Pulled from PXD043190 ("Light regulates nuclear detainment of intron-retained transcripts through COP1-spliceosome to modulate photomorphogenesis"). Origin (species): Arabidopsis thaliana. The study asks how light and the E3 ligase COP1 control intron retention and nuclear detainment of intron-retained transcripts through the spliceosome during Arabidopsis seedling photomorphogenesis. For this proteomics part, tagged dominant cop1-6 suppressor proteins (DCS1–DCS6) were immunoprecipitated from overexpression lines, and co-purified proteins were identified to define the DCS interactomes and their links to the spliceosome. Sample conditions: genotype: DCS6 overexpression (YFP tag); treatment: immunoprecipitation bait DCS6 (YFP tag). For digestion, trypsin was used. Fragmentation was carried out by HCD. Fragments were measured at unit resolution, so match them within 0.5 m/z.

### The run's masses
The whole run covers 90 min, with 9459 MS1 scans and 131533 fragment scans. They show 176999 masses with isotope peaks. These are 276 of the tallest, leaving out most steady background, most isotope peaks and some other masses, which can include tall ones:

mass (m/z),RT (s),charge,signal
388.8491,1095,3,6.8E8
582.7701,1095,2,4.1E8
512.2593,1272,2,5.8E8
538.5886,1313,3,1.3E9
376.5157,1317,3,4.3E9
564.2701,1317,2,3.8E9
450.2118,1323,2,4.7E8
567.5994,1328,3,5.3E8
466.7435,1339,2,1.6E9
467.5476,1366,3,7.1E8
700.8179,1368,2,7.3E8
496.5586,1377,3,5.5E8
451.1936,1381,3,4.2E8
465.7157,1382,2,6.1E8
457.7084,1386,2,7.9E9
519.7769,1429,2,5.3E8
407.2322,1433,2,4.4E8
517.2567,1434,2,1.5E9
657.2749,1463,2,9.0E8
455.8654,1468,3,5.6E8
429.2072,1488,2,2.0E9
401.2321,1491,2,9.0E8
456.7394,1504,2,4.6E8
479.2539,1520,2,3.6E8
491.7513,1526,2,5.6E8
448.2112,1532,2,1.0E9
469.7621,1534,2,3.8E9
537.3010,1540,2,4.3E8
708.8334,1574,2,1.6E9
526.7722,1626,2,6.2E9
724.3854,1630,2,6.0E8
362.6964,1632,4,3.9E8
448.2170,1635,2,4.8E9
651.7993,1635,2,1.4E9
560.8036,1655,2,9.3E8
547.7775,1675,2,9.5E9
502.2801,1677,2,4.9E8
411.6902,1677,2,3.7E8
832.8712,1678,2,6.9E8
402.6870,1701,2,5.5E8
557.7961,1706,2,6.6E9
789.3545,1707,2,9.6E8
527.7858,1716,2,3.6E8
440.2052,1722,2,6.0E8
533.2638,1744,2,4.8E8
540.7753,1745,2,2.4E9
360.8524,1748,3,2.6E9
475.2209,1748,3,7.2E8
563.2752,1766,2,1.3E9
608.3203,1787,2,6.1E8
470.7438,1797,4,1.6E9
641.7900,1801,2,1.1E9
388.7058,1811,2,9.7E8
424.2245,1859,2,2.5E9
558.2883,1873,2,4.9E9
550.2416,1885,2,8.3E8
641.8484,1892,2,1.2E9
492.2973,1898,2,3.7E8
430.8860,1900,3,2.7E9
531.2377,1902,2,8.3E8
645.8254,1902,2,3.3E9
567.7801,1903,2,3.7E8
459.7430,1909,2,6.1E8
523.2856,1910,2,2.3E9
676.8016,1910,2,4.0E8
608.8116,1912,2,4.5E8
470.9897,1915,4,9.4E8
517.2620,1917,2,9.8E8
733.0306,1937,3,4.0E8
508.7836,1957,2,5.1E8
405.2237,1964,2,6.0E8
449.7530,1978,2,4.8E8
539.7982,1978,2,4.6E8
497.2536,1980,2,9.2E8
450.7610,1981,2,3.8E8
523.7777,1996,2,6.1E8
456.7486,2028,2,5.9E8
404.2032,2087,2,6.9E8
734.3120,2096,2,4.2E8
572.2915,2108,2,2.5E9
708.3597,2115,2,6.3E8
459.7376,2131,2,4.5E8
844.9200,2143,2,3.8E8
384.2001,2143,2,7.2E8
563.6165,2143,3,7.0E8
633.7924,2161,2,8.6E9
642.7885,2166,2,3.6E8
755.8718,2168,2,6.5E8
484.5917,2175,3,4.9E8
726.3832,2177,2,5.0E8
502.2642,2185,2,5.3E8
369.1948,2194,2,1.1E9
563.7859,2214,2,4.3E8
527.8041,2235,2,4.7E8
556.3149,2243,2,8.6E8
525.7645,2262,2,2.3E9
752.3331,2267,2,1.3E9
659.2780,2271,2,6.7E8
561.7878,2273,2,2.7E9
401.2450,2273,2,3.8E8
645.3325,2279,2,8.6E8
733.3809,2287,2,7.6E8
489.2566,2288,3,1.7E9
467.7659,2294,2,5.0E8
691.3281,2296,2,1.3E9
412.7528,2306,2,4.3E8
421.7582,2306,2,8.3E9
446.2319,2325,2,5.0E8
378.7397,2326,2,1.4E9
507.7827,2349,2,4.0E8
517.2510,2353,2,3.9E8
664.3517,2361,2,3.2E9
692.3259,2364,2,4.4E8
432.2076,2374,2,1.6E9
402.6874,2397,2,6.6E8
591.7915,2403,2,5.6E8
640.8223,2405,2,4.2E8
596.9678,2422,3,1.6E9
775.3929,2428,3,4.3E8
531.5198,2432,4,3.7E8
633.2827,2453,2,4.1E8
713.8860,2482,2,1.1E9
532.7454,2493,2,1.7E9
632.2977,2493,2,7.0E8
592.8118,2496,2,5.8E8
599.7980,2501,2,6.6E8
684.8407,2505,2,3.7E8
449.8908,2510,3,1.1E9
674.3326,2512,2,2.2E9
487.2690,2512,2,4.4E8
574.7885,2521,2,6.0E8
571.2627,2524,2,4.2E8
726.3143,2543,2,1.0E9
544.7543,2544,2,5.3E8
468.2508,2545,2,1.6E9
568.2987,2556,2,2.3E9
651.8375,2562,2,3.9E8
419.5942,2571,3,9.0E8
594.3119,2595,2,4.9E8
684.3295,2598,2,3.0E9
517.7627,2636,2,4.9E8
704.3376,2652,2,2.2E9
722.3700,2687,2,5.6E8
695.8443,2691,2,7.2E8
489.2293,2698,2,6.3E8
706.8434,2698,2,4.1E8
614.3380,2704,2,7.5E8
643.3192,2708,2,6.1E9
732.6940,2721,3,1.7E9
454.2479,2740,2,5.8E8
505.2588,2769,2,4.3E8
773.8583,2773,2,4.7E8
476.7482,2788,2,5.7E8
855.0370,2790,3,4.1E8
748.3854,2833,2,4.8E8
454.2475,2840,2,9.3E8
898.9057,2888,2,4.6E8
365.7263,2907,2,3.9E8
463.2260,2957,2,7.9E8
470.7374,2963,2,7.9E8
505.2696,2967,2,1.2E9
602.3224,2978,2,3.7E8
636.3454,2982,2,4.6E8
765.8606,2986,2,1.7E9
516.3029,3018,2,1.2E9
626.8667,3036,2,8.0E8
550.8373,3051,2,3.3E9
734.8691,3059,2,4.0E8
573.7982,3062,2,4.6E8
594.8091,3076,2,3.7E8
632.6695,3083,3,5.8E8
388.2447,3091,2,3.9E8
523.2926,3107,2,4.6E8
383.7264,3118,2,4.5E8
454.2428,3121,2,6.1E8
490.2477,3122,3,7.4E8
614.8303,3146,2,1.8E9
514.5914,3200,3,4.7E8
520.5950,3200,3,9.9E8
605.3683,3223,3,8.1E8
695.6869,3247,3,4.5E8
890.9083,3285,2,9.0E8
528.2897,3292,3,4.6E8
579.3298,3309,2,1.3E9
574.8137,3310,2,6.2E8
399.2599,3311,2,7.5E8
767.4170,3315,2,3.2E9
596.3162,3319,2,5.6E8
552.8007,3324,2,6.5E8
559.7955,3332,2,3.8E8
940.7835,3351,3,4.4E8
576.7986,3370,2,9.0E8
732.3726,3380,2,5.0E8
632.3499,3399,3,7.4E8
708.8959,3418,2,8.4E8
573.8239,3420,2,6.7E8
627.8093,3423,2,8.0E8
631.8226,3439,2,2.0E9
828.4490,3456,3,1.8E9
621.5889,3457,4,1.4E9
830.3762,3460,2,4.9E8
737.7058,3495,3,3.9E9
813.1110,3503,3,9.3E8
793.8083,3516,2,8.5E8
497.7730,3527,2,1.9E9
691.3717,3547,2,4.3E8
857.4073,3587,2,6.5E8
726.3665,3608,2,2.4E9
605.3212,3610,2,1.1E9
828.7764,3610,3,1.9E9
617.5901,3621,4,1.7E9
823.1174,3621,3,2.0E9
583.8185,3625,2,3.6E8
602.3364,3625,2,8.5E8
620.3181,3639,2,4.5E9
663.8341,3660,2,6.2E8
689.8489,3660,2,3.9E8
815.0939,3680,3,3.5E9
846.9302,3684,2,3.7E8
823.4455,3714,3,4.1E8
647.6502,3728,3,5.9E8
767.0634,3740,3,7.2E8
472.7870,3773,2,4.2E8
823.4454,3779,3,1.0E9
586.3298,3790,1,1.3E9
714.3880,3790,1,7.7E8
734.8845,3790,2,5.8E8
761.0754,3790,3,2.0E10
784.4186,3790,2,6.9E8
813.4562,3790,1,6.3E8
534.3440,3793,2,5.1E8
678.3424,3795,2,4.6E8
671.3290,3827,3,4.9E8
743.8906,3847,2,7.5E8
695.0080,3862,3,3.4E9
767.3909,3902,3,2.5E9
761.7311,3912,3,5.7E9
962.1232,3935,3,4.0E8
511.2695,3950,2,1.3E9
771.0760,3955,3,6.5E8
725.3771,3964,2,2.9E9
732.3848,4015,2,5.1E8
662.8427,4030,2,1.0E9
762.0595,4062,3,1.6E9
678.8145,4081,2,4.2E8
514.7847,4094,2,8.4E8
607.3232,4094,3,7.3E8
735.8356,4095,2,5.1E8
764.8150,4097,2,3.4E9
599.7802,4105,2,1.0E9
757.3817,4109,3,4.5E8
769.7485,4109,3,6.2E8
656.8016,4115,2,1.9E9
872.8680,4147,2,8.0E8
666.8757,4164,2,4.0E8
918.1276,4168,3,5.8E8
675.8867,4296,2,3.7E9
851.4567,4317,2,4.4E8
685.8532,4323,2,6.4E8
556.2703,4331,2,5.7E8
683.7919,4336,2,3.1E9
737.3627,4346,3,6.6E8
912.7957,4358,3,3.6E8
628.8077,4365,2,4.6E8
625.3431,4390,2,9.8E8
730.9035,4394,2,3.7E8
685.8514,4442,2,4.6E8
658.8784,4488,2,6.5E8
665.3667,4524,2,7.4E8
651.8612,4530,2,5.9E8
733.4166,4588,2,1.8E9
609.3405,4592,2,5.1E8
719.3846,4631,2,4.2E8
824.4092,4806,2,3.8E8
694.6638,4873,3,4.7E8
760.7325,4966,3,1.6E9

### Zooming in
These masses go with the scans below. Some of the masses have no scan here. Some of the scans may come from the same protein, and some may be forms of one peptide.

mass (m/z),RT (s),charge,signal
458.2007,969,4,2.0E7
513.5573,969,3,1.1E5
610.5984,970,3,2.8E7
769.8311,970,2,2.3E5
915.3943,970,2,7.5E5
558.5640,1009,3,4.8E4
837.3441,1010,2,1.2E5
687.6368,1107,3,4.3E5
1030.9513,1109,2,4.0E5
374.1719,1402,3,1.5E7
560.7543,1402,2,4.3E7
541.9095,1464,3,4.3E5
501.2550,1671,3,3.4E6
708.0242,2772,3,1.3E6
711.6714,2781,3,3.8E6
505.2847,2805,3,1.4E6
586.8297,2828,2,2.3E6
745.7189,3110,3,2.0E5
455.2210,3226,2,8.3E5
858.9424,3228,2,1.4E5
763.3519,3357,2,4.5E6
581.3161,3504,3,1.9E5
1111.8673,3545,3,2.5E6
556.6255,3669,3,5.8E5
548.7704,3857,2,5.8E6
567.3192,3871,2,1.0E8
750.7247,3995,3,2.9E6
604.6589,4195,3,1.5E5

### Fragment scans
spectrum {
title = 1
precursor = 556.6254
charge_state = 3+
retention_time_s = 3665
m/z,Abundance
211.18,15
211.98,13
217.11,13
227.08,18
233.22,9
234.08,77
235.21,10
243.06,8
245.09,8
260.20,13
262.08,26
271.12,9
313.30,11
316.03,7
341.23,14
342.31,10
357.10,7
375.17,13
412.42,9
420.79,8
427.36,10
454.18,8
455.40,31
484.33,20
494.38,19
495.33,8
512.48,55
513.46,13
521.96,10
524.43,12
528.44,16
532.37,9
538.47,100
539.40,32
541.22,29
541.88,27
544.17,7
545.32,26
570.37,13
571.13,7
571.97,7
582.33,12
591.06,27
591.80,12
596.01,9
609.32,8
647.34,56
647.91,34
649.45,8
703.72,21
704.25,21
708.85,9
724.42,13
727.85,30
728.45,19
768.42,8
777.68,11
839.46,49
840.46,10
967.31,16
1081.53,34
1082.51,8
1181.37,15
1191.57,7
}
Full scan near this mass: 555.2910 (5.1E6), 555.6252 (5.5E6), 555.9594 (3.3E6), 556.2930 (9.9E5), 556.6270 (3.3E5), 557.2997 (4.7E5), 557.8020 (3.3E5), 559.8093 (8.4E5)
Shortlist:
#1 NFLLVNKDDDFSLK: 0.99
From: Calcium-dependent protein kinase 5 (CPK5, Q38871) (or a close relative)
What each peak is: {"234.08": "a2", "243.06": "y2-17", "260.20": "y2", "262.08": "b2", "357.10": "b3-18", "375.17": "b3", "484.33": "y8^2", "494.38": "y4", "495.33": "y4 isotope", "541.22": "y9^2", "570.37": "b5-17", "591.06": "y10^2", "609.32": "y5", "647.34": "y11^2", "704.25": "y12^2", "724.42": "y6", "777.68": "y13^2", "839.46": "y7", "840.46": "y7 isotope", "967.31": "y8", "1081.53": "y9", "1082.51": "y9 isotope"}

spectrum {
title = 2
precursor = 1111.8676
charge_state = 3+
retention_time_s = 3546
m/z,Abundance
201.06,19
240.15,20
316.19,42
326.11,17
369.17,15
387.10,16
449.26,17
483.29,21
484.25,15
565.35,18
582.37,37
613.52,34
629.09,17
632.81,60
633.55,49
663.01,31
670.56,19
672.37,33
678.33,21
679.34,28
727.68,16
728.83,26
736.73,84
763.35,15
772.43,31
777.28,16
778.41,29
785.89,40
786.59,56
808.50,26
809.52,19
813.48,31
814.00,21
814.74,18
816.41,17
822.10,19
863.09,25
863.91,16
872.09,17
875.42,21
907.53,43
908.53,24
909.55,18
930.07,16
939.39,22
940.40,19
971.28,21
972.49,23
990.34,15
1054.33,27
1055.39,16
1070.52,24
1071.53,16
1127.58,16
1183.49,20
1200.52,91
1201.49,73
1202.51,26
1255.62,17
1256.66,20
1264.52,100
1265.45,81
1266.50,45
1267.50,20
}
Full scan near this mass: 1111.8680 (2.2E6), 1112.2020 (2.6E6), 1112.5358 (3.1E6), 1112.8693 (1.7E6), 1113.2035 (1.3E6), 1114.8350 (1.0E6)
Shortlist:
#1 VPAASRPVEYGQSLDATVDIPLDNM(ox)NDSSQK: 0.99
From: Secretory carrier-associated membrane protein 4 (SCAMP4, Q9C6X2)
What each peak is: {"240.15": "a3", "449.26": "y4", "565.35": "b6-17", "582.37": "b6", "632.81": "y11^2", "678.33": "y6", "679.34": "b7", "728.83": "b14^2", "778.41": "b8", "785.89": "b15^2", "863.09": "b17-18^2", "872.09": "b17^2", "907.53": "b9", "908.53": "b9 isotope", "939.39": "y8", "1054.33": "y9", "1055.39": "y9 isotope", "1070.52": "b10", "1071.53": "b10 isotope", "1127.58": "b11", "1255.62": "b12", "1264.52": "y11", "1265.45": "y11 isotope"}

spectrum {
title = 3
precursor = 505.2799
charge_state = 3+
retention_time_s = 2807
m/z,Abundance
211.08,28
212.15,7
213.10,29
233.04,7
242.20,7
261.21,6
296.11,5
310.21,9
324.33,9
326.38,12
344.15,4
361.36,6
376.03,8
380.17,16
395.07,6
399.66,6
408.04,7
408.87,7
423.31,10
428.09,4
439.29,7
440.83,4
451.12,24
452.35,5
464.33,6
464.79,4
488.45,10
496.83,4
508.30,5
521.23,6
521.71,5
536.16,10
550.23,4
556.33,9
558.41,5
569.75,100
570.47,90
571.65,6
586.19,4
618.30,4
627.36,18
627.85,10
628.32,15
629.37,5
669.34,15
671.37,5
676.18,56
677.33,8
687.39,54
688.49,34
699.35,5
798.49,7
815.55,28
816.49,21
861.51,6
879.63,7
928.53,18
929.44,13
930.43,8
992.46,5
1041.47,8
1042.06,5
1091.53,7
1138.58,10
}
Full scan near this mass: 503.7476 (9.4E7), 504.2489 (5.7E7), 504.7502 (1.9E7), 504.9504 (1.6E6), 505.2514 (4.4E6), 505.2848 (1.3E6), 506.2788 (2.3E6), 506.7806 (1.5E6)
Shortlist:
#1 YPDPLIKPNDTIK: 0.99
From: Small ribosomal subunit protein eS4z (RPS4A, Q93VH9) (or a close relative)
What each peak is: {"233.04": "a2", "242.20": "y2-18", "261.21": "b2", "310.21": "y8^3", "361.36": "y3", "376.03": "b3", "451.12": "y12^3", "464.79": "y8^2", "521.23": "y9^2", "569.75": "y10^2", "586.19": "b5", "627.36": "y11^2", "669.34": "y6-18", "676.18": "y12^2", "687.39": "y6", "699.35": "b6", "815.55": "y7", "928.53": "y8", "929.44": "y8 isotope", "1138.58": "y10"}

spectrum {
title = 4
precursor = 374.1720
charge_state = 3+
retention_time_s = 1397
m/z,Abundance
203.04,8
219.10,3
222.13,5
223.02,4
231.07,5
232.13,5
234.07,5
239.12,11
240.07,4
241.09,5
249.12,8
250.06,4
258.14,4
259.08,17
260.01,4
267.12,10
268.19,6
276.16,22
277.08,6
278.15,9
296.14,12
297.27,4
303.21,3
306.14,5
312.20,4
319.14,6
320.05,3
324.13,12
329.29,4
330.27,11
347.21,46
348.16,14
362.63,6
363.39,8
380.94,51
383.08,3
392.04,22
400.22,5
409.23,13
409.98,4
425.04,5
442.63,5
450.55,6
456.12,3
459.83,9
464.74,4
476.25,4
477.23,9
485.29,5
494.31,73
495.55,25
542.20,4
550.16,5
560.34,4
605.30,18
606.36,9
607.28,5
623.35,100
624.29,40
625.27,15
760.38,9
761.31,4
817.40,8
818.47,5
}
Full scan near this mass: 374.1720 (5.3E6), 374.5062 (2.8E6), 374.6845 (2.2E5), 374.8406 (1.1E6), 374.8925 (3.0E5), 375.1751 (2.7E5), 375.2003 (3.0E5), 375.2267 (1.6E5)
Shortlist:
#1 DSTGHEFATR: 0.99
From: Small ribosomal subunit protein eS4z (RPS4A, Q93VH9) (or a close relative)
What each peak is: {"203.04": "b2", "258.14": "y2-18", "276.16": "y2", "312.20": "y5^2", "347.21": "y3", "380.94": "y6^2", "409.23": "y7^2", "459.83": "y8^2", "476.25": "y4-18", "477.23": "y4-17", "494.31": "y4", "605.30": "y5-18", "606.36": "y5-18 isotope", "623.35": "y5", "624.29": "y5 isotope", "760.38": "y6", "761.31": "y6 isotope", "817.40": "y7", "818.47": "y7 isotope"}

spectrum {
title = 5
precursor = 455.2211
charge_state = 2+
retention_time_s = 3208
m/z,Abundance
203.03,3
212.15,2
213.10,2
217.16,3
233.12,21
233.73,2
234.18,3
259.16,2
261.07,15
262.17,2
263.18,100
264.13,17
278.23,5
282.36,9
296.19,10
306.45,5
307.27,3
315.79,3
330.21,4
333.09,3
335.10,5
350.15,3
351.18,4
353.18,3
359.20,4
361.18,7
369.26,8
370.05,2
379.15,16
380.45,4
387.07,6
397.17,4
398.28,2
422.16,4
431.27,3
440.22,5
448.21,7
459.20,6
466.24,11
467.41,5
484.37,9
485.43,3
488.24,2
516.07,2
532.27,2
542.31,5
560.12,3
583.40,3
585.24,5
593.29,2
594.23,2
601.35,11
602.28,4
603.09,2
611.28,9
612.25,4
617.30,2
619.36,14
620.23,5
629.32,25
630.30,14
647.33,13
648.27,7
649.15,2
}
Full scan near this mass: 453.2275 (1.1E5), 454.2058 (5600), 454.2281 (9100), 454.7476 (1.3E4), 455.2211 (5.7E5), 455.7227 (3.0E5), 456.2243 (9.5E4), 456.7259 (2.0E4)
Shortlist:
#1 YPPTTSPF: 0.90
From: Phospholipid hydroperoxide glutathione peroxidase 1, chloroplastic (GPX1, P52032) (or a close relative)
What each peak is: {"233.12": "a2", "261.07": "b2", "263.18": "y2", "330.21": "a3", "350.15": "y3", "459.20": "b4", "542.31": "b5-18", "629.32": "b6-18", "647.33": "b6", "648.27": "b6 isotope"}

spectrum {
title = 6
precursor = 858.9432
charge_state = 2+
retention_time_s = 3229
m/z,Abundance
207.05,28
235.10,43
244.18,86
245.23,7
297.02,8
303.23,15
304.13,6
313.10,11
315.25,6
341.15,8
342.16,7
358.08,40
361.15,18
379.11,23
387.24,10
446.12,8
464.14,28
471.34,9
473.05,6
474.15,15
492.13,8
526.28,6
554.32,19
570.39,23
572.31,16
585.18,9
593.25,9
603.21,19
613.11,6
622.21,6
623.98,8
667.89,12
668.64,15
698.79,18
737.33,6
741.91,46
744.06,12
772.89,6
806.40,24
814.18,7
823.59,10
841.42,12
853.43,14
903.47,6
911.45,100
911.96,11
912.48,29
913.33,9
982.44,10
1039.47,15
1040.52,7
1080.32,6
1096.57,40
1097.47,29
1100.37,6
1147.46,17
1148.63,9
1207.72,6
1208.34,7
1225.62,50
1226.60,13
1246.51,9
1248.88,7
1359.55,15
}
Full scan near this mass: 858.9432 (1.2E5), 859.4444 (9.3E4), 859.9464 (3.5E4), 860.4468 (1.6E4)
Shortlist:
#1 SFSGIEGKPEDVLNPK: 0.99
From: Nucleic acid-binding, OB-fold-like protein (At2g40660, Q93VB0)
What each peak is: {"207.05": "a2", "235.10": "b2", "244.18": "y2", "341.15": "y3-17", "358.08": "y3", "361.15": "b4-18", "379.11": "b4", "464.14": "a5", "471.34": "y4", "474.15": "b5-18", "492.13": "b5", "570.39": "y5", "593.25": "a6", "603.21": "b6-18", "623.98": "b12^2", "737.33": "b14^2", "741.91": "y14^2", "806.40": "b8", "903.47": "b9", "911.45": "y8", "1039.47": "y9", "1040.52": "y9 isotope", "1096.57": "y10", "1097.47": "y10 isotope", "1147.46": "b11", "1148.63": "b11 isotope", "1207.72": "y11-18", "1225.62": "y11", "1226.60": "y11 isotope", "1246.51": "b12", "1359.55": "b13"}

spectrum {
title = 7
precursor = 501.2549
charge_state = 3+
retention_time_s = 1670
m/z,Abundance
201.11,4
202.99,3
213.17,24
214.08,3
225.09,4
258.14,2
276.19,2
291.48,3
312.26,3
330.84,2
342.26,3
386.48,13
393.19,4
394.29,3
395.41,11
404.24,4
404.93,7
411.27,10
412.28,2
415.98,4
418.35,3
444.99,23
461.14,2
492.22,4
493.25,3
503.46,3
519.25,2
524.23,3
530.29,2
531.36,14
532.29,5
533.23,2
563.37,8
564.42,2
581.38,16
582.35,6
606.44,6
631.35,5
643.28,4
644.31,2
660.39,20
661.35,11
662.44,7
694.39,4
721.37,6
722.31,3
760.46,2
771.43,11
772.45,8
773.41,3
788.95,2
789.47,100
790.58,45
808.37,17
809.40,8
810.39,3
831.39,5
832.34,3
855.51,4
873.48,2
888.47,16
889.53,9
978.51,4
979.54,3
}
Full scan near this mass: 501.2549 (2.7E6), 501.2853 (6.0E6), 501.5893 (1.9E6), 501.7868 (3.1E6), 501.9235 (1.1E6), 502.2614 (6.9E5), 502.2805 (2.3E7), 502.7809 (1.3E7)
Shortlist:
#1 HSSVLGLSDSDKEK: 0.99
From: Nucleic acid-binding, OB-fold-like protein (At2g40660, Q93VB0)
What each peak is: {"225.09": "b2", "276.19": "y2", "312.26": "b3", "404.24": "y3", "404.93": "y7^2", "411.27": "b4", "412.28": "b4 isotope", "519.25": "y4", "563.37": "b6-18", "564.42": "b6-18 isotope", "581.38": "b6", "582.35": "b6 isotope", "606.44": "y5", "694.39": "b7", "721.37": "y6", "722.31": "y6 isotope", "808.37": "y7", "809.40": "y7 isotope", "978.51": "y9", "979.54": "y9 isotope"}

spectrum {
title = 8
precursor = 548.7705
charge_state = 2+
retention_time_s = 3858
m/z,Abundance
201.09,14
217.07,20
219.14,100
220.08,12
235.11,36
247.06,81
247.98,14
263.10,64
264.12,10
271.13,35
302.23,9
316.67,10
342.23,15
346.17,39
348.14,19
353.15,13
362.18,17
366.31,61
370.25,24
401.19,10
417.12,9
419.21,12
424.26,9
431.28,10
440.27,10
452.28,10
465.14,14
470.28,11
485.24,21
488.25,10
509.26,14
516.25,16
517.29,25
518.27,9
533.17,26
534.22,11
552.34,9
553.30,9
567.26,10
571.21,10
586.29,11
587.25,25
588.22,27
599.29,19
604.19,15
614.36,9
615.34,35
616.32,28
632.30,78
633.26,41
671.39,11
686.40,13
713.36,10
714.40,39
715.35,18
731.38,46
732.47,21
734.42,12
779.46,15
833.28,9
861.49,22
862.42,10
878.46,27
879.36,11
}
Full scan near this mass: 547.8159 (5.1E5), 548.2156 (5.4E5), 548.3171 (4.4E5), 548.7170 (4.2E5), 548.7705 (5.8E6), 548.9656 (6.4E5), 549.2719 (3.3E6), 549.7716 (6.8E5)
Shortlist:
#1 FDVGNVVM(ox)VT: 0.99
From: Small ribosomal subunit protein eS4z (RPS4A, Q93VH9) (or a close relative)
What each peak is: {"201.09": "y2-18", "219.14": "y2", "235.11": "a2", "263.10": "b2", "348.14": "y3-18", "362.18": "b3", "366.31": "y3", "401.19": "b4-18", "419.21": "b4", "465.14": "y4", "516.25": "b5-17", "533.17": "b5", "534.22": "b5 isotope", "614.36": "b6-18", "632.30": "b6", "633.26": "b6 isotope", "713.36": "b7-18", "714.40": "b7-17", "715.35": "b7-17 isotope", "731.38": "b7", "732.47": "b7 isotope", "878.46": "b8", "879.36": "b8 isotope"}

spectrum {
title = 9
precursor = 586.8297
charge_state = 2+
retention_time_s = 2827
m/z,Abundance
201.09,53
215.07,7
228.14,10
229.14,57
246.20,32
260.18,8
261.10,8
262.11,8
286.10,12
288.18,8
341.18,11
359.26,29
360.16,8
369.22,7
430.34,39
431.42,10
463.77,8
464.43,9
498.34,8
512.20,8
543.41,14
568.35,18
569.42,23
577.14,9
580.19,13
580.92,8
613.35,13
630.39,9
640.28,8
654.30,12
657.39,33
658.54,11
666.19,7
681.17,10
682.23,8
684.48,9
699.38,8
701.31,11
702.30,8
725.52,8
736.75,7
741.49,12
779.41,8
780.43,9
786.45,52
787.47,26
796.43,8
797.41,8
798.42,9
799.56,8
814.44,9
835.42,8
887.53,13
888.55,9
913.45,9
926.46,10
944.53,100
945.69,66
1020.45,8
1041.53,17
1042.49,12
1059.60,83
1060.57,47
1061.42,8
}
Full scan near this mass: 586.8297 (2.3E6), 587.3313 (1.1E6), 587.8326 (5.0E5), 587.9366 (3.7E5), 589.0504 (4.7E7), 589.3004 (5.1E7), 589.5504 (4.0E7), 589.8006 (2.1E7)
Shortlist:
#1 LDGTENIALVK: 0.99
From: Monofunctional riboflavin biosynthesis protein RIBA 3, chloroplastic (RIBA3, Q9FN89)
What each peak is: {"201.09": "a2", "228.14": "y2-18", "229.14": "b2", "246.20": "y2", "286.10": "b3", "341.18": "y3-18", "359.26": "y3", "360.16": "y3 isotope", "369.22": "b4-18", "430.34": "y4", "431.42": "y4 isotope", "463.77": "y9-18^2", "498.34": "b5-18", "543.41": "y5", "613.35": "b6-17", "630.39": "b6", "657.39": "y6", "658.54": "y6 isotope", "786.45": "y7", "787.47": "y7 isotope", "796.43": "b8-18", "814.44": "b8", "887.53": "y8", "888.55": "y8 isotope", "944.53": "y9", "945.69": "y9 isotope", "1041.53": "y10-18", "1042.49": "y10-18 isotope", "1059.60": "y10", "1060.57": "y10 isotope"}

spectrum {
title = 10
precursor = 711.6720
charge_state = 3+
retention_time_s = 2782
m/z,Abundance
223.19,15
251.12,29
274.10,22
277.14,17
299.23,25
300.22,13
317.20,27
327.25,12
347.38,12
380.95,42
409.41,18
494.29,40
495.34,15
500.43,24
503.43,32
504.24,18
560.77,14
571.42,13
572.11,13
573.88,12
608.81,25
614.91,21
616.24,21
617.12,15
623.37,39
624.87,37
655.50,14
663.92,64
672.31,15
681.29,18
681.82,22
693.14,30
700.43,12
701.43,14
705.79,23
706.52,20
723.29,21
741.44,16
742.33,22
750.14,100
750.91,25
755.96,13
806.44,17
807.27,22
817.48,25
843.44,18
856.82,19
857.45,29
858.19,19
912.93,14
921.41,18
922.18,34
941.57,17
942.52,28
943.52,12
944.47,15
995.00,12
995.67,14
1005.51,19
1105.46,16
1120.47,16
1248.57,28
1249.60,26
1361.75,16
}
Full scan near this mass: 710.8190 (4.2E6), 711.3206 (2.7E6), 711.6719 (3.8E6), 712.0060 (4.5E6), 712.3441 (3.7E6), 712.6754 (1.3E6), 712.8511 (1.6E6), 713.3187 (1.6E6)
Compared with scan 4, this peptide measures about 1012.50 Da heavier. Recurring here: that scan's y3, y4, y5, y6^2, y7 and y7^2.
Shortlist:
#1 GSFETIHIQDSTGHEFATR: 0.99
From: Small ribosomal subunit protein eS4z (RPS4A, Q93VH9) (or a close relative)
What each peak is: {"274.10": "b3-18", "347.38": "y3", "380.95": "y6^2", "409.41": "y7^2", "494.29": "y4", "495.34": "y4 isotope", "500.43": "y13^3", "503.43": "y9^2", "560.77": "y10^2", "614.91": "y16^3", "623.37": "y5", "624.87": "y11^2", "663.92": "y17^3", "681.82": "y12^2", "693.14": "y18^3", "705.79": "prec-18^3", "742.33": "y6-18", "750.14": "y13^2", "755.96": "b14^2", "806.44": "y14^2", "817.48": "y7", "856.82": "y15^2", "921.41": "y16^2", "995.00": "y17^2", "1005.51": "y9", "1120.47": "y10", "1248.57": "y11", "1249.60": "y11 isotope", "1361.75": "y12"}

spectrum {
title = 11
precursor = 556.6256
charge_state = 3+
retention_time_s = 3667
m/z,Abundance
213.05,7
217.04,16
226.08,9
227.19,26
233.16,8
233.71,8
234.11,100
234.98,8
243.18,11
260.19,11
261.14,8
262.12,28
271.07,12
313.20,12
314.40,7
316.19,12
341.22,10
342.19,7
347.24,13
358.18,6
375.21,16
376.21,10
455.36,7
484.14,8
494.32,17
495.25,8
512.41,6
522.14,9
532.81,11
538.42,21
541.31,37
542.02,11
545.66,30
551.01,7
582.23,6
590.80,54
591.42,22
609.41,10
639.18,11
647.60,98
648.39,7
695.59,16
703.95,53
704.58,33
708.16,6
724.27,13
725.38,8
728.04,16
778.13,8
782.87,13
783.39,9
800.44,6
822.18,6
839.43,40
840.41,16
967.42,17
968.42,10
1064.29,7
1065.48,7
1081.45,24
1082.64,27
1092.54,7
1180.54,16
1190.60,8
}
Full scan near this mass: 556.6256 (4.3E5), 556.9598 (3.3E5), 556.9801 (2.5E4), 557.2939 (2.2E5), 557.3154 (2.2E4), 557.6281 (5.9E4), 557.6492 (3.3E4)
Same precursor as scan 1 and at about the same time. Recurring here: scan 1's y7, y8, y8^2, y9, y9^2, y10^2, y11^2 and y12^2.
Shortlist:
#1 NFLLVNKDDDFSLK: 0.99
From: Calcium-dependent protein kinase 5 (CPK5, Q38871) (or a close relative)
What each peak is: {"234.11": "a2", "243.18": "y2-17", "260.19": "y2", "262.12": "b2", "347.24": "y3", "358.18": "b3-17", "375.21": "b3", "484.14": "y8^2", "494.32": "y4", "495.25": "y4 isotope", "541.31": "y9^2", "590.80": "y10^2", "609.41": "y5", "647.60": "y11^2", "703.95": "y12^2", "724.27": "y6", "839.43": "y7", "840.41": "y7 isotope", "967.42": "y8", "968.42": "y8 isotope", "1081.45": "y9", "1180.54": "y10"}

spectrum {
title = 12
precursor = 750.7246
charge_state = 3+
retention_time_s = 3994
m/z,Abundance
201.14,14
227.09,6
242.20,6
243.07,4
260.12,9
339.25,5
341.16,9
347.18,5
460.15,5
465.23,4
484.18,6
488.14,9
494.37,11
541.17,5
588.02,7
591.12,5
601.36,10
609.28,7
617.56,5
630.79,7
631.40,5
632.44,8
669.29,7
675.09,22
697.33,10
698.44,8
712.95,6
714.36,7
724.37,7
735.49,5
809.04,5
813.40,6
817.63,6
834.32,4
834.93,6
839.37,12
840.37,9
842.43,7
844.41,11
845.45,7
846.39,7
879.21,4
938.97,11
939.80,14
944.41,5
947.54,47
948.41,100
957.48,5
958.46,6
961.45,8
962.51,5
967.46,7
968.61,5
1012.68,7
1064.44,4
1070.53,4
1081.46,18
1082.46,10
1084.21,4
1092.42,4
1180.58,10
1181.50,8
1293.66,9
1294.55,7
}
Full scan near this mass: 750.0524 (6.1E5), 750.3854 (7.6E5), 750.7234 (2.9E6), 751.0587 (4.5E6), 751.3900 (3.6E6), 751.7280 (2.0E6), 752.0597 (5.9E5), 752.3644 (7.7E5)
Against scan 11, this peptide measures about 582.30 Da heavier. Recurring here: that scan's y5, y6, y7, y8, y8^2, y9, y9^2 and y10. Shifted by that mass: that scan's b2 to 844.41 (b7 here), b3 to 957.48 (b8 here).
Shortlist:
#1 DLKPENFLLVNKDDDFSLK: 0.99
From: Calcium-dependent protein kinase 5 (CPK5, Q38871) (or a close relative)
What each peak is: {"201.14": "a2", "242.20": "y2-18", "260.12": "y2", "339.25": "b3-18", "347.18": "y3", "484.18": "y8^2", "494.37": "y4", "541.17": "y9^2", "609.28": "y5", "675.09": "y17^3", "697.33": "b6", "724.37": "y6", "839.37": "y7", "844.41": "b7", "845.45": "b7 isotope", "938.97": "y16-17^2 or y16-18^2", "947.54": "y16^2", "957.48": "b8", "967.46": "y8", "968.61": "y8 isotope", "1064.44": "y9-17", "1070.53": "b9", "1081.46": "y9", "1082.46": "y9 isotope", "1180.58": "y10", "1181.50": "y10 isotope", "1293.66": "y11", "1294.55": "y11 isotope"}

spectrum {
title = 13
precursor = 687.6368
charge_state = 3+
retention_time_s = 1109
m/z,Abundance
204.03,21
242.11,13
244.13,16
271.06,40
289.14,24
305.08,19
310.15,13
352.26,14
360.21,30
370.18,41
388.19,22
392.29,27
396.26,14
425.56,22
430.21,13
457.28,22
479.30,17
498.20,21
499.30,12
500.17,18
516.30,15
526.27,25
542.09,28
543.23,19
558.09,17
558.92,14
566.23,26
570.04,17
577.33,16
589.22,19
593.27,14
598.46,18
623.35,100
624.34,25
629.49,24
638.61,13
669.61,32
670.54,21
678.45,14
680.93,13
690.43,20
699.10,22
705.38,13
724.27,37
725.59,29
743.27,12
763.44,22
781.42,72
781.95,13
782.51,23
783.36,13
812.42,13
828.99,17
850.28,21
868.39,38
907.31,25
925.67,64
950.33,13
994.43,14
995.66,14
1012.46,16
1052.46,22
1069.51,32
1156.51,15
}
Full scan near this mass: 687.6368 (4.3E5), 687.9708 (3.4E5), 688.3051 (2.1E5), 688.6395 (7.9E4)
Shortlist:
#1 GSGSVSTAGGSGSGSGSGTGSSSTGK: 0.99
From: Exocyst subunit Exo70 family protein (AT9943_LOCUS22623, A0A7G2FNS0)
What each peak is: {"204.03": "y2", "271.06": "b4-18", "289.14": "b4", "305.08": "y3", "360.21": "a5", "370.18": "b5-18", "388.19": "b5", "392.29": "y4", "457.28": "b6-18", "479.30": "y5", "516.30": "b14-18^2", "566.23": "y6", "623.35": "y7", "624.34": "y7 isotope", "669.61": "b18^2", "724.27": "y8", "743.27": "y19^2 or b10-18", "781.42": "y9", "868.39": "y10", "1012.46": "y12", "1052.46": "y13-17", "1069.51": "y13", "1156.51": "y14"}

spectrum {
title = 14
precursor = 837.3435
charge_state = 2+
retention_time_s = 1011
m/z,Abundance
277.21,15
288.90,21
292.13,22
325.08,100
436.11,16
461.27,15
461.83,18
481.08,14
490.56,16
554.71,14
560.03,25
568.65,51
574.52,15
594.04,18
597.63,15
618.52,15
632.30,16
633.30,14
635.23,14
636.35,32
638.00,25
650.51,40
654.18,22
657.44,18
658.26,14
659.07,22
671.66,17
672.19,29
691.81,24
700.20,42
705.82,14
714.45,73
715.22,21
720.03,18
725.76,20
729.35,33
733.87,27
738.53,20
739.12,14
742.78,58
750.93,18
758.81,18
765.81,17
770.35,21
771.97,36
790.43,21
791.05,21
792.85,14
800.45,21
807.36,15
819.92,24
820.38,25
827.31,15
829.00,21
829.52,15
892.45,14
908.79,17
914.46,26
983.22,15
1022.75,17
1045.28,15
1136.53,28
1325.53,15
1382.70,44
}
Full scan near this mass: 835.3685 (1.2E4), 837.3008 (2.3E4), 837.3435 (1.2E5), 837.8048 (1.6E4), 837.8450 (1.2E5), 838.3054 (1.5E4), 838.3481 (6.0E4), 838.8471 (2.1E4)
Shortlist:
#1 YQGGGGHGGHGGGGYQGGGG: 0.99
From: Glycine-rich protein 3 short isoform (GRP3S, Q9ZSJ6)
What each peak is: {"292.13": "b2", "481.08": "y12^2", "635.23": "y8-17 or y16^2", "650.51": "b15^2", "657.44": "b7", "714.45": "b8", "742.78": "b17^2", "1136.53": "b14", "1325.53": "y17", "1382.70": "y18"}

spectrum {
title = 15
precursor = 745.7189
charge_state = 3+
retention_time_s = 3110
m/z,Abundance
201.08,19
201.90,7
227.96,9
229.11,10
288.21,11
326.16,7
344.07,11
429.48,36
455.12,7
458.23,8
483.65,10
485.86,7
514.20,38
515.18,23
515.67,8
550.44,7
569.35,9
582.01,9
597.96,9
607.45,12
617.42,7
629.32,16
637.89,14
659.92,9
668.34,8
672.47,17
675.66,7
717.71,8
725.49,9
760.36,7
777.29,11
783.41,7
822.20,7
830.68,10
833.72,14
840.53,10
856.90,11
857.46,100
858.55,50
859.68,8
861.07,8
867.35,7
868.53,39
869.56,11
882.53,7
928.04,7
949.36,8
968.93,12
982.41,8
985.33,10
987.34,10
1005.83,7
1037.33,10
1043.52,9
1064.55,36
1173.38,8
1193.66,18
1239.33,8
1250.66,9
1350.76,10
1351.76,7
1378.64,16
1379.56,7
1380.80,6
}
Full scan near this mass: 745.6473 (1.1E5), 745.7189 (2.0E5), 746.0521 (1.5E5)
Shortlist:
#1 LSVSERPVPVEGQPMDPELR: 0.99
From: Importin beta-like SAD2 (SAD2, F4IRR2)
What each peak is: {"201.08": "b2", "288.21": "y2", "429.48": "y7^2", "483.65": "b9^2", "514.20": "y4", "629.32": "y5", "672.47": "b6", "760.36": "y6", "840.53": "a8 or y7-17", "857.46": "y7", "858.55": "y7 isotope", "868.53": "b8", "869.56": "b8 isotope", "968.93": "y17^2", "985.33": "y8", "1064.55": "b10", "1193.66": "b11", "1250.66": "b12", "1378.64": "b13", "1379.56": "b13 isotope"}

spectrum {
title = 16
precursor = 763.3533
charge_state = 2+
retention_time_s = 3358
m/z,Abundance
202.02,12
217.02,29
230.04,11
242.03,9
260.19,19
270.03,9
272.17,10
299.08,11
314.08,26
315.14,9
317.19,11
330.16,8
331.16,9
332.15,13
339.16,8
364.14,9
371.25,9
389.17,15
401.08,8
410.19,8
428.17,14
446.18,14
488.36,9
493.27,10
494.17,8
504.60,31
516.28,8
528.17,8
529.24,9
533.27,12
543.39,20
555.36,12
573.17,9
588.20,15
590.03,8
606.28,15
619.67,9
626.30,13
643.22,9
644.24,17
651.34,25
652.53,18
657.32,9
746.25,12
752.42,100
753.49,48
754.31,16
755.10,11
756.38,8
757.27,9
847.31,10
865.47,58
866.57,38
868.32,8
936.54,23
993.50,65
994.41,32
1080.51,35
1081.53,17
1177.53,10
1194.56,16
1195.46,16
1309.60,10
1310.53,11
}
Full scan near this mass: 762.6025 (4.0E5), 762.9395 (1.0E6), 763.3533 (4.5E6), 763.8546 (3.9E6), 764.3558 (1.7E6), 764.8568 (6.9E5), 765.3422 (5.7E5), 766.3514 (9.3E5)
Shortlist:
#1 DTDNSGAITFDELK: 0.99
From: Calcium-dependent protein kinase 5 (CPK5, Q38871) (or a close relative)
What each peak is: {"217.02": "b2", "260.19": "y2", "314.08": "b3-18", "332.15": "b3", "371.25": "y3-18", "389.17": "y3", "428.17": "b4-18", "446.18": "b4", "533.27": "b5", "573.17": "b6-17", "643.22": "b7-18", "644.24": "b7-17", "651.34": "y5", "752.42": "y6", "753.49": "y6 isotope", "756.38": "b8-18", "757.27": "b8-17", "865.47": "y7", "866.57": "y7 isotope", "936.54": "y8", "993.50": "y9", "994.41": "y9 isotope", "1080.51": "y10", "1081.53": "y10 isotope", "1177.53": "y11-17", "1194.56": "y11", "1309.60": "y12"}

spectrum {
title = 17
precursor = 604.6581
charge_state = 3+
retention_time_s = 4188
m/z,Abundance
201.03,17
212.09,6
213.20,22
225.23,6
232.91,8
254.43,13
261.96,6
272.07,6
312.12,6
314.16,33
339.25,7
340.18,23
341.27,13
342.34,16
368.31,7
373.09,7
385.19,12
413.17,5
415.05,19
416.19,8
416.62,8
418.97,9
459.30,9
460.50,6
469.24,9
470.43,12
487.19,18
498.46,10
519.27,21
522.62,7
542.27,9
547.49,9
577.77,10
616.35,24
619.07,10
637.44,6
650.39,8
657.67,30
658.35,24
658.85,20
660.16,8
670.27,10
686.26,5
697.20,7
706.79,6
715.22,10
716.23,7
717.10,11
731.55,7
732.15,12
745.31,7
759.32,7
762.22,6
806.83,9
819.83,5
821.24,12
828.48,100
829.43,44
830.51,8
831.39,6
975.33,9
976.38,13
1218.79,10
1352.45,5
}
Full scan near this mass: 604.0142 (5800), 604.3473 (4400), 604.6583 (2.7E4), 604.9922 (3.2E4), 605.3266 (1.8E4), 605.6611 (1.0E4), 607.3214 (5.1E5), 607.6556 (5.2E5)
Shortlist:
#1 SLLALPGGQFPDEALQR: 0.99
From: Importin beta-like SAD2 (SAD2, F4IRR2)
What each peak is: {"201.03": "b2", "314.16": "b3", "385.19": "b4", "469.24": "y4-18", "487.19": "y4", "498.46": "b5", "616.35": "y5", "657.67": "y12^2", "731.55": "y6", "806.83": "y15^2", "828.48": "y7", "829.43": "y7 isotope", "975.33": "y8"}

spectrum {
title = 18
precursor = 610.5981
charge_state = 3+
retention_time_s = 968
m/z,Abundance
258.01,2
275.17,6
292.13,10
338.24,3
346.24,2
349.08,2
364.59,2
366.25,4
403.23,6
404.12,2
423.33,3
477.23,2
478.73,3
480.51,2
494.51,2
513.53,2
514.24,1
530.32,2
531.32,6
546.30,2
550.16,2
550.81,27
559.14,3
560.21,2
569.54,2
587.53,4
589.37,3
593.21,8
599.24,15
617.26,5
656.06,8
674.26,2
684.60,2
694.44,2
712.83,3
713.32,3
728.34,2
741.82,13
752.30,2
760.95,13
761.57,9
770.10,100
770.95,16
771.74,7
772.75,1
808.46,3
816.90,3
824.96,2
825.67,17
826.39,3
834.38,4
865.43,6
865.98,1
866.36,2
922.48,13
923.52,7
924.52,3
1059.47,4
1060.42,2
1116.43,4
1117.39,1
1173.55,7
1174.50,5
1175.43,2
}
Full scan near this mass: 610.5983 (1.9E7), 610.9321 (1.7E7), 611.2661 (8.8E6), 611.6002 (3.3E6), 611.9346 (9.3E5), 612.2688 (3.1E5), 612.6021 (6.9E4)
Shortlist:
#1 YQGGGGHGGHGGGGYQGGGGR: 0.99
From: Glycine-rich protein 3 short isoform (GRP3S, Q9ZSJ6)
What each peak is: {"275.17": "b2-17", "292.13": "b2", "346.24": "y4", "349.08": "b3", "403.23": "y5", "404.12": "y5 isotope", "531.32": "y6", "587.53": "y14^2", "656.06": "y15^2", "694.44": "y7", "712.83": "y17^2", "741.82": "y18^2", "760.95": "y19-18^2", "761.57": "y19-17^2", "770.10": "y19^2", "808.46": "y9", "825.67": "y20-17^2", "865.43": "y10", "922.48": "y11", "923.52": "y11 isotope", "1059.47": "y12", "1060.42": "y12 isotope", "1116.43": "y13", "1117.39": "y13 isotope", "1173.55": "y14", "1174.50": "y14 isotope"}

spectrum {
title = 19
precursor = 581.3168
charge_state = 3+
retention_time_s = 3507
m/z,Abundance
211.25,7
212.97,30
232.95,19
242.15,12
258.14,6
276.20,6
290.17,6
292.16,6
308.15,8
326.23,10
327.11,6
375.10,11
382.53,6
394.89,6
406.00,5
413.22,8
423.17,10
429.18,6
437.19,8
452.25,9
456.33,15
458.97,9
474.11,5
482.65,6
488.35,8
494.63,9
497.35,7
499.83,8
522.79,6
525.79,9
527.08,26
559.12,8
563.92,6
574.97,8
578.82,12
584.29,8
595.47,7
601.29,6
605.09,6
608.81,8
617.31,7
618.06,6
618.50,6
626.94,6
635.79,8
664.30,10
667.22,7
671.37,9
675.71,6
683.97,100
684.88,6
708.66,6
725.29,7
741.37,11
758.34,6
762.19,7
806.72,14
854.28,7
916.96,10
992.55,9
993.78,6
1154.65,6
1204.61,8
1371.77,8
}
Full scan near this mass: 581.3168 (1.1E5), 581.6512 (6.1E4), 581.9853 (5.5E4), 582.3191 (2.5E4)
Shortlist:
#1 YPDPLIKPNDTIKLD: 0.50
From: Small ribosomal subunit protein eS4z (RPS4A, Q93VH9) (or a close relative), if the peptide is right
What each peak is: {"232.95": "a2", "375.10": "y3", "456.33": "y12^3", "488.35": "y4", "494.63": "y13^3", "527.08": "y14^3", "578.82": "y10^2", "671.37": "a6", "683.97": "y12^2", "741.37": "y13^2"}

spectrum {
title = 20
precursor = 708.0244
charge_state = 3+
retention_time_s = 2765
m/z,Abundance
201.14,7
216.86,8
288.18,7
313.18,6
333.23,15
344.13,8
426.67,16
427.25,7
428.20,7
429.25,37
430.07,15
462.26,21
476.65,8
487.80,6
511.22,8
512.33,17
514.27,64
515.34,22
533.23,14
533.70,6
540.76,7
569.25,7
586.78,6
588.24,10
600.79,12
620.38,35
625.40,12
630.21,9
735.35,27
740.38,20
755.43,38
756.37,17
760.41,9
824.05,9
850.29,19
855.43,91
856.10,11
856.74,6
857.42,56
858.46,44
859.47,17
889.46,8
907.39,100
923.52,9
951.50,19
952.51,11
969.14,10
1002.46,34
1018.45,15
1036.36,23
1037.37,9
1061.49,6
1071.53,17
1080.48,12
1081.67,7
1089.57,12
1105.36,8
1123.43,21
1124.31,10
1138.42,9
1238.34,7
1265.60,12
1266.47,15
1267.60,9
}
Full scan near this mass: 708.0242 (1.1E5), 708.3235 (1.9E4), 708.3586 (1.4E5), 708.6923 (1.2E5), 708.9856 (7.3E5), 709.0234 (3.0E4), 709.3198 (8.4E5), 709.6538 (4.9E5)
Relative to scan 15, this peptide measures about 113.08 Da lighter. Recurring here: that scan's y2, y4, y6, y7 and y7^2. Moved by the same mass, divided by the ion's charge: that scan's b8 to 755.43 (b7 here), b9^2 to 426.67 (b8^2 here), b10 to 951.50 (b9 here), b11 to 1080.48 (b10 here), b13 to 1265.60 (b12 here).
Shortlist:
#1 SVSERPVPVEGQPMDPELR: 0.99
From: Importin beta-like SAD2 (SAD2, F4IRR2)
What each peak is: {"288.18": "y2", "426.67": "b8^2", "429.25": "y7^2", "476.65": "b9^2", "514.27": "y4", "515.34": "y4 isotope", "540.76": "b10^2", "569.25": "b11^2", "755.43": "b7", "756.37": "b7 isotope", "760.41": "y6", "857.42": "y7", "951.50": "b9", "952.51": "b9 isotope", "1018.45": "y18^2", "1080.48": "b10", "1081.67": "b10 isotope", "1265.60": "b12"}

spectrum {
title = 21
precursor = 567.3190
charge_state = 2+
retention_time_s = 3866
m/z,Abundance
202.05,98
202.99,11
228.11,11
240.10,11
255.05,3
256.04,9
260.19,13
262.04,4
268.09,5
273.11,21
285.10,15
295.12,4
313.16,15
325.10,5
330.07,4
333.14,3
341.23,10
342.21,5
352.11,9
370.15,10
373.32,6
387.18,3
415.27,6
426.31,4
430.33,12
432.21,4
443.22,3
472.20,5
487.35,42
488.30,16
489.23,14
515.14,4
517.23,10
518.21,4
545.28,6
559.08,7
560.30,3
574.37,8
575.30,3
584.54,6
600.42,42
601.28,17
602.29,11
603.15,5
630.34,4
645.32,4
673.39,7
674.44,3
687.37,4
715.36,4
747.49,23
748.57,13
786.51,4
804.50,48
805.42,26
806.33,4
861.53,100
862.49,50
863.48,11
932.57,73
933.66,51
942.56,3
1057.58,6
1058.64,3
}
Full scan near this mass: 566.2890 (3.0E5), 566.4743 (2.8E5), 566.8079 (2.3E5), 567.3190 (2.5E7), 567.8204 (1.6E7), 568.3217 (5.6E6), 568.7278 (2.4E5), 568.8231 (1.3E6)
Shortlist:
#1 SNAGGFLGGLIK: 0.98
From: Phospholipid hydroperoxide glutathione peroxidase 1, chloroplastic (GPX1, P52032)
What each peak is: {"202.05": "b2", "255.05": "b3-18", "256.04": "b3-17", "260.19": "y2", "273.11": "b3", "313.16": "b4-17", "330.07": "b4", "370.15": "b5-17", "373.32": "y3", "387.18": "b5", "430.33": "y4", "487.35": "y5", "488.30": "y5 isotope", "517.23": "b6-17", "518.21": "b6-17 isotope", "600.42": "y6", "601.28": "y6 isotope", "630.34": "b7-17", "687.37": "b8-17", "747.49": "y7", "748.57": "y7 isotope", "786.51": "y8-18", "804.50": "y8", "805.42": "y8 isotope", "861.53": "y9", "862.49": "y9 isotope", "932.57": "y10", "933.66": "y10 isotope"}

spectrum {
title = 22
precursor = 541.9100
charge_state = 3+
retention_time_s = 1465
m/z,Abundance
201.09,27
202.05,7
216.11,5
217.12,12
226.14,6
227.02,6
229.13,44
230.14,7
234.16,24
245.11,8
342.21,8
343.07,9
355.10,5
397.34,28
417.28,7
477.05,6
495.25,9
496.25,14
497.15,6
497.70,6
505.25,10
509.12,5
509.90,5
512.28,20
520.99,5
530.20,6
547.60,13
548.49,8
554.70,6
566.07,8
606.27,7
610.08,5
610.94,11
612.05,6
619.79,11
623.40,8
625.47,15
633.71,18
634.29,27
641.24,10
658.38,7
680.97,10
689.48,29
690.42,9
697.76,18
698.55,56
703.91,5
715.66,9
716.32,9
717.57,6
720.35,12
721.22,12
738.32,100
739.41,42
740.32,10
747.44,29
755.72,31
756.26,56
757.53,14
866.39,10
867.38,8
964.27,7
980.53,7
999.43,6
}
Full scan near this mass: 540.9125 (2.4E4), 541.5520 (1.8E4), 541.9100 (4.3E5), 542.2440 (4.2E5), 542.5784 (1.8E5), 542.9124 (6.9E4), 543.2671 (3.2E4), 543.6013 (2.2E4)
Shortlist:
#1 LDEGDNNKPEDYSK: 0.99
From: Calcium-dependent protein kinase 5 (CPK5, Q38871)
What each peak is: {"201.09": "a2", "216.11": "y2-18", "217.12": "y2-17", "229.13": "b2", "234.16": "y2", "397.34": "y3", "495.25": "y4-17", "512.28": "y4", "530.20": "b5", "633.71": "y11^2", "641.24": "y5", "689.48": "y12-18^2", "698.55": "y12^2", "720.35": "y6-18", "738.32": "y6", "756.26": "y13^2", "866.39": "y7", "980.53": "y8"}

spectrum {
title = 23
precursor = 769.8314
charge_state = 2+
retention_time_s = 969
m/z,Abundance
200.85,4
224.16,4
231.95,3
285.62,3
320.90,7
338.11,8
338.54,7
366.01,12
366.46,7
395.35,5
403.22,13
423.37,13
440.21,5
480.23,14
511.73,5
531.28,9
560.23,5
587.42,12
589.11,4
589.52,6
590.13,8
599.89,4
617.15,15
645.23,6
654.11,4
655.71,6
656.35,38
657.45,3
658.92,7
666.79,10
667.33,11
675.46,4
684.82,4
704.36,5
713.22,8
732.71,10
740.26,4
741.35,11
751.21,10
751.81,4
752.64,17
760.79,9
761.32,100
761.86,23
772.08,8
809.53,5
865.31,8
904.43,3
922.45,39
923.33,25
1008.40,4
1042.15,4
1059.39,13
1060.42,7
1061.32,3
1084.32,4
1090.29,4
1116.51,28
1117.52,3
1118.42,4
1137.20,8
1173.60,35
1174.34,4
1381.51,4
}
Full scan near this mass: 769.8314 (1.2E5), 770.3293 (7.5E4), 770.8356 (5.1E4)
Against scan 18, this peptide measures about 291.12 Da lighter. The two peak together, so the shorter may have broken off the longer in the ion source. The peaks in common include scan 18's y6, y10, y11, y12, y13, y14, y14^2 and y18^2.
Shortlist:
#1 GGGGHGGHGGGGYQGGGGR: 0.99
From: Glycine-rich protein 3 short isoform (GRP3S, Q9ZSJ6)
What each peak is: {"338.11": "a5", "366.01": "b5", "403.22": "y5", "423.37": "b6 or b12^2", "480.23": "b7", "531.28": "y6", "587.42": "y14^2", "617.15": "b8", "713.22": "b10-18 or y17^2", "741.35": "y18^2", "751.21": "y8", "761.32": "prec-18^2", "865.31": "y10", "904.43": "y11-18", "922.45": "y11", "923.33": "y11 isotope", "1008.40": "b13", "1059.39": "y12", "1060.42": "y12 isotope", "1116.51": "y13", "1117.52": "y13 isotope", "1118.42": "b14-18", "1173.60": "y14"}

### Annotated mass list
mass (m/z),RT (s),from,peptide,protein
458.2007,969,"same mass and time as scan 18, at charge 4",YQGGGGHGGHGGGGYQGGGGR,GRP3S
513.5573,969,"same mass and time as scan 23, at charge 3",GGGGHGGHGGGGYQGGGGR,GRP3S
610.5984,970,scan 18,YQGGGGHGGHGGGGYQGGGGR,GRP3S
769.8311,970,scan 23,GGGGHGGHGGGGYQGGGGR,GRP3S
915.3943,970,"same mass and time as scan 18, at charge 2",YQGGGGHGGHGGGGYQGGGGR,GRP3S
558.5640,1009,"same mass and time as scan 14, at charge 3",YQGGGGHGGHGGGGYQGGGG,GRP3S
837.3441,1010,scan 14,YQGGGGHGGHGGGGYQGGGG,GRP3S
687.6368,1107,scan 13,GSGSVSTAGGSGSGSGSGTGSSSTGK,Exocyst subunit Exo70 family protein (A0A7G2FNS0)
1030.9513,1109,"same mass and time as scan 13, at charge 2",GSGSVSTAGGSGSGSGSGTGSSSTGK,Exocyst subunit Exo70 family protein (A0A7G2FNS0)
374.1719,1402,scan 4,DSTGHEFATR,RPS4A (or a close relative)
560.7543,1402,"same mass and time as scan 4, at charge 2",DSTGHEFATR,RPS4A (or a close relative)
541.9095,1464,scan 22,LDEGDNNKPEDYSK,CPK5
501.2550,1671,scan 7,HSSVLGLSDSDKEK,"Nucleic acid-binding, OB-fold-like protein (Q93VB0)"
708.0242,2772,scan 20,SVSERPVPVEGQPMDPELR,SAD2
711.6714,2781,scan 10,GSFETIHIQDSTGHEFATR,RPS4A (or a close relative)
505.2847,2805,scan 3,YPDPLIKPNDTIK,RPS4A (or a close relative)
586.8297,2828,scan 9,LDGTENIALVK,RIBA3
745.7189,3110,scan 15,LSVSERPVPVEGQPMDPELR,SAD2
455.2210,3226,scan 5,YPPTTSPF,GPX1 (or a close relative)
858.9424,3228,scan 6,SFSGIEGKPEDVLNPK,"Nucleic acid-binding, OB-fold-like protein (Q93VB0)"
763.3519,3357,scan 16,DTDNSGAITFDELK,CPK5 (or a close relative)
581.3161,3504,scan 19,YPDPLIKPNDTIKLD (only a guess),"RPS4A (or a close relative), if the peptide is right"
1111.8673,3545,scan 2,VPAASRPVEYGQSLDATVDIPLDNM(ox)NDSSQK,SCAMP4
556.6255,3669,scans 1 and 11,NFLLVNKDDDFSLK,CPK5 (or a close relative)
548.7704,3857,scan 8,FDVGNVVM(ox)VT,RPS4A (or a close relative)
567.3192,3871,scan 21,SNAGGFLGGLIK,GPX1
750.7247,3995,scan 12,DLKPENFLLVNKDDDFSLK,CPK5 (or a close relative)
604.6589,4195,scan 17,SLLALPGGQFPDEALQR,SAD2

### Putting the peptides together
- Scans 1, 11, 12, 16 and 22: 4 peptides of Calcium-dependent protein kinase 5 (CPK5, Q38871). These scans cover residues 13-26, 221-239 and 411-424 of its 556 residues. 3 of the peptides could also come from a close relative.
- Scans 3, 4, 8 and 10: 4 peptides of Small ribosomal subunit protein eS4z (RPS4A, Q93VH9). These scans cover residues 149-161, 175-184 and 203-221 of its 261 residues. Each could also come from a close relative. Scan 19 may belong here too.
- Scans 5 and 21: 2 peptides of Phospholipid hydroperoxide glutathione peroxidase 1, chloroplastic (GPX1, P52032). These scans cover residues 188-199 and 217-224 of its 236 residues. 1 of the peptides could also come from a close relative.
- Scans 6 and 7: 2 peptides of Nucleic acid-binding, OB-fold-like protein (At2g40660, Q93VB0). These scans cover residues 108-121 and 331-346 of its 389 residues.
- Scans 14, 18 and 23: 3 peptides of Glycine-rich protein 3 short isoform (GRP3S, Q9ZSJ6). These scans cover residues 52-72 of its 116 residues.
- Scans 15, 17 and 20: 3 peptides of Importin beta-like SAD2 (SAD2, F4IRR2). These scans cover residues 234-253 and 855-871 of its 1040 residues.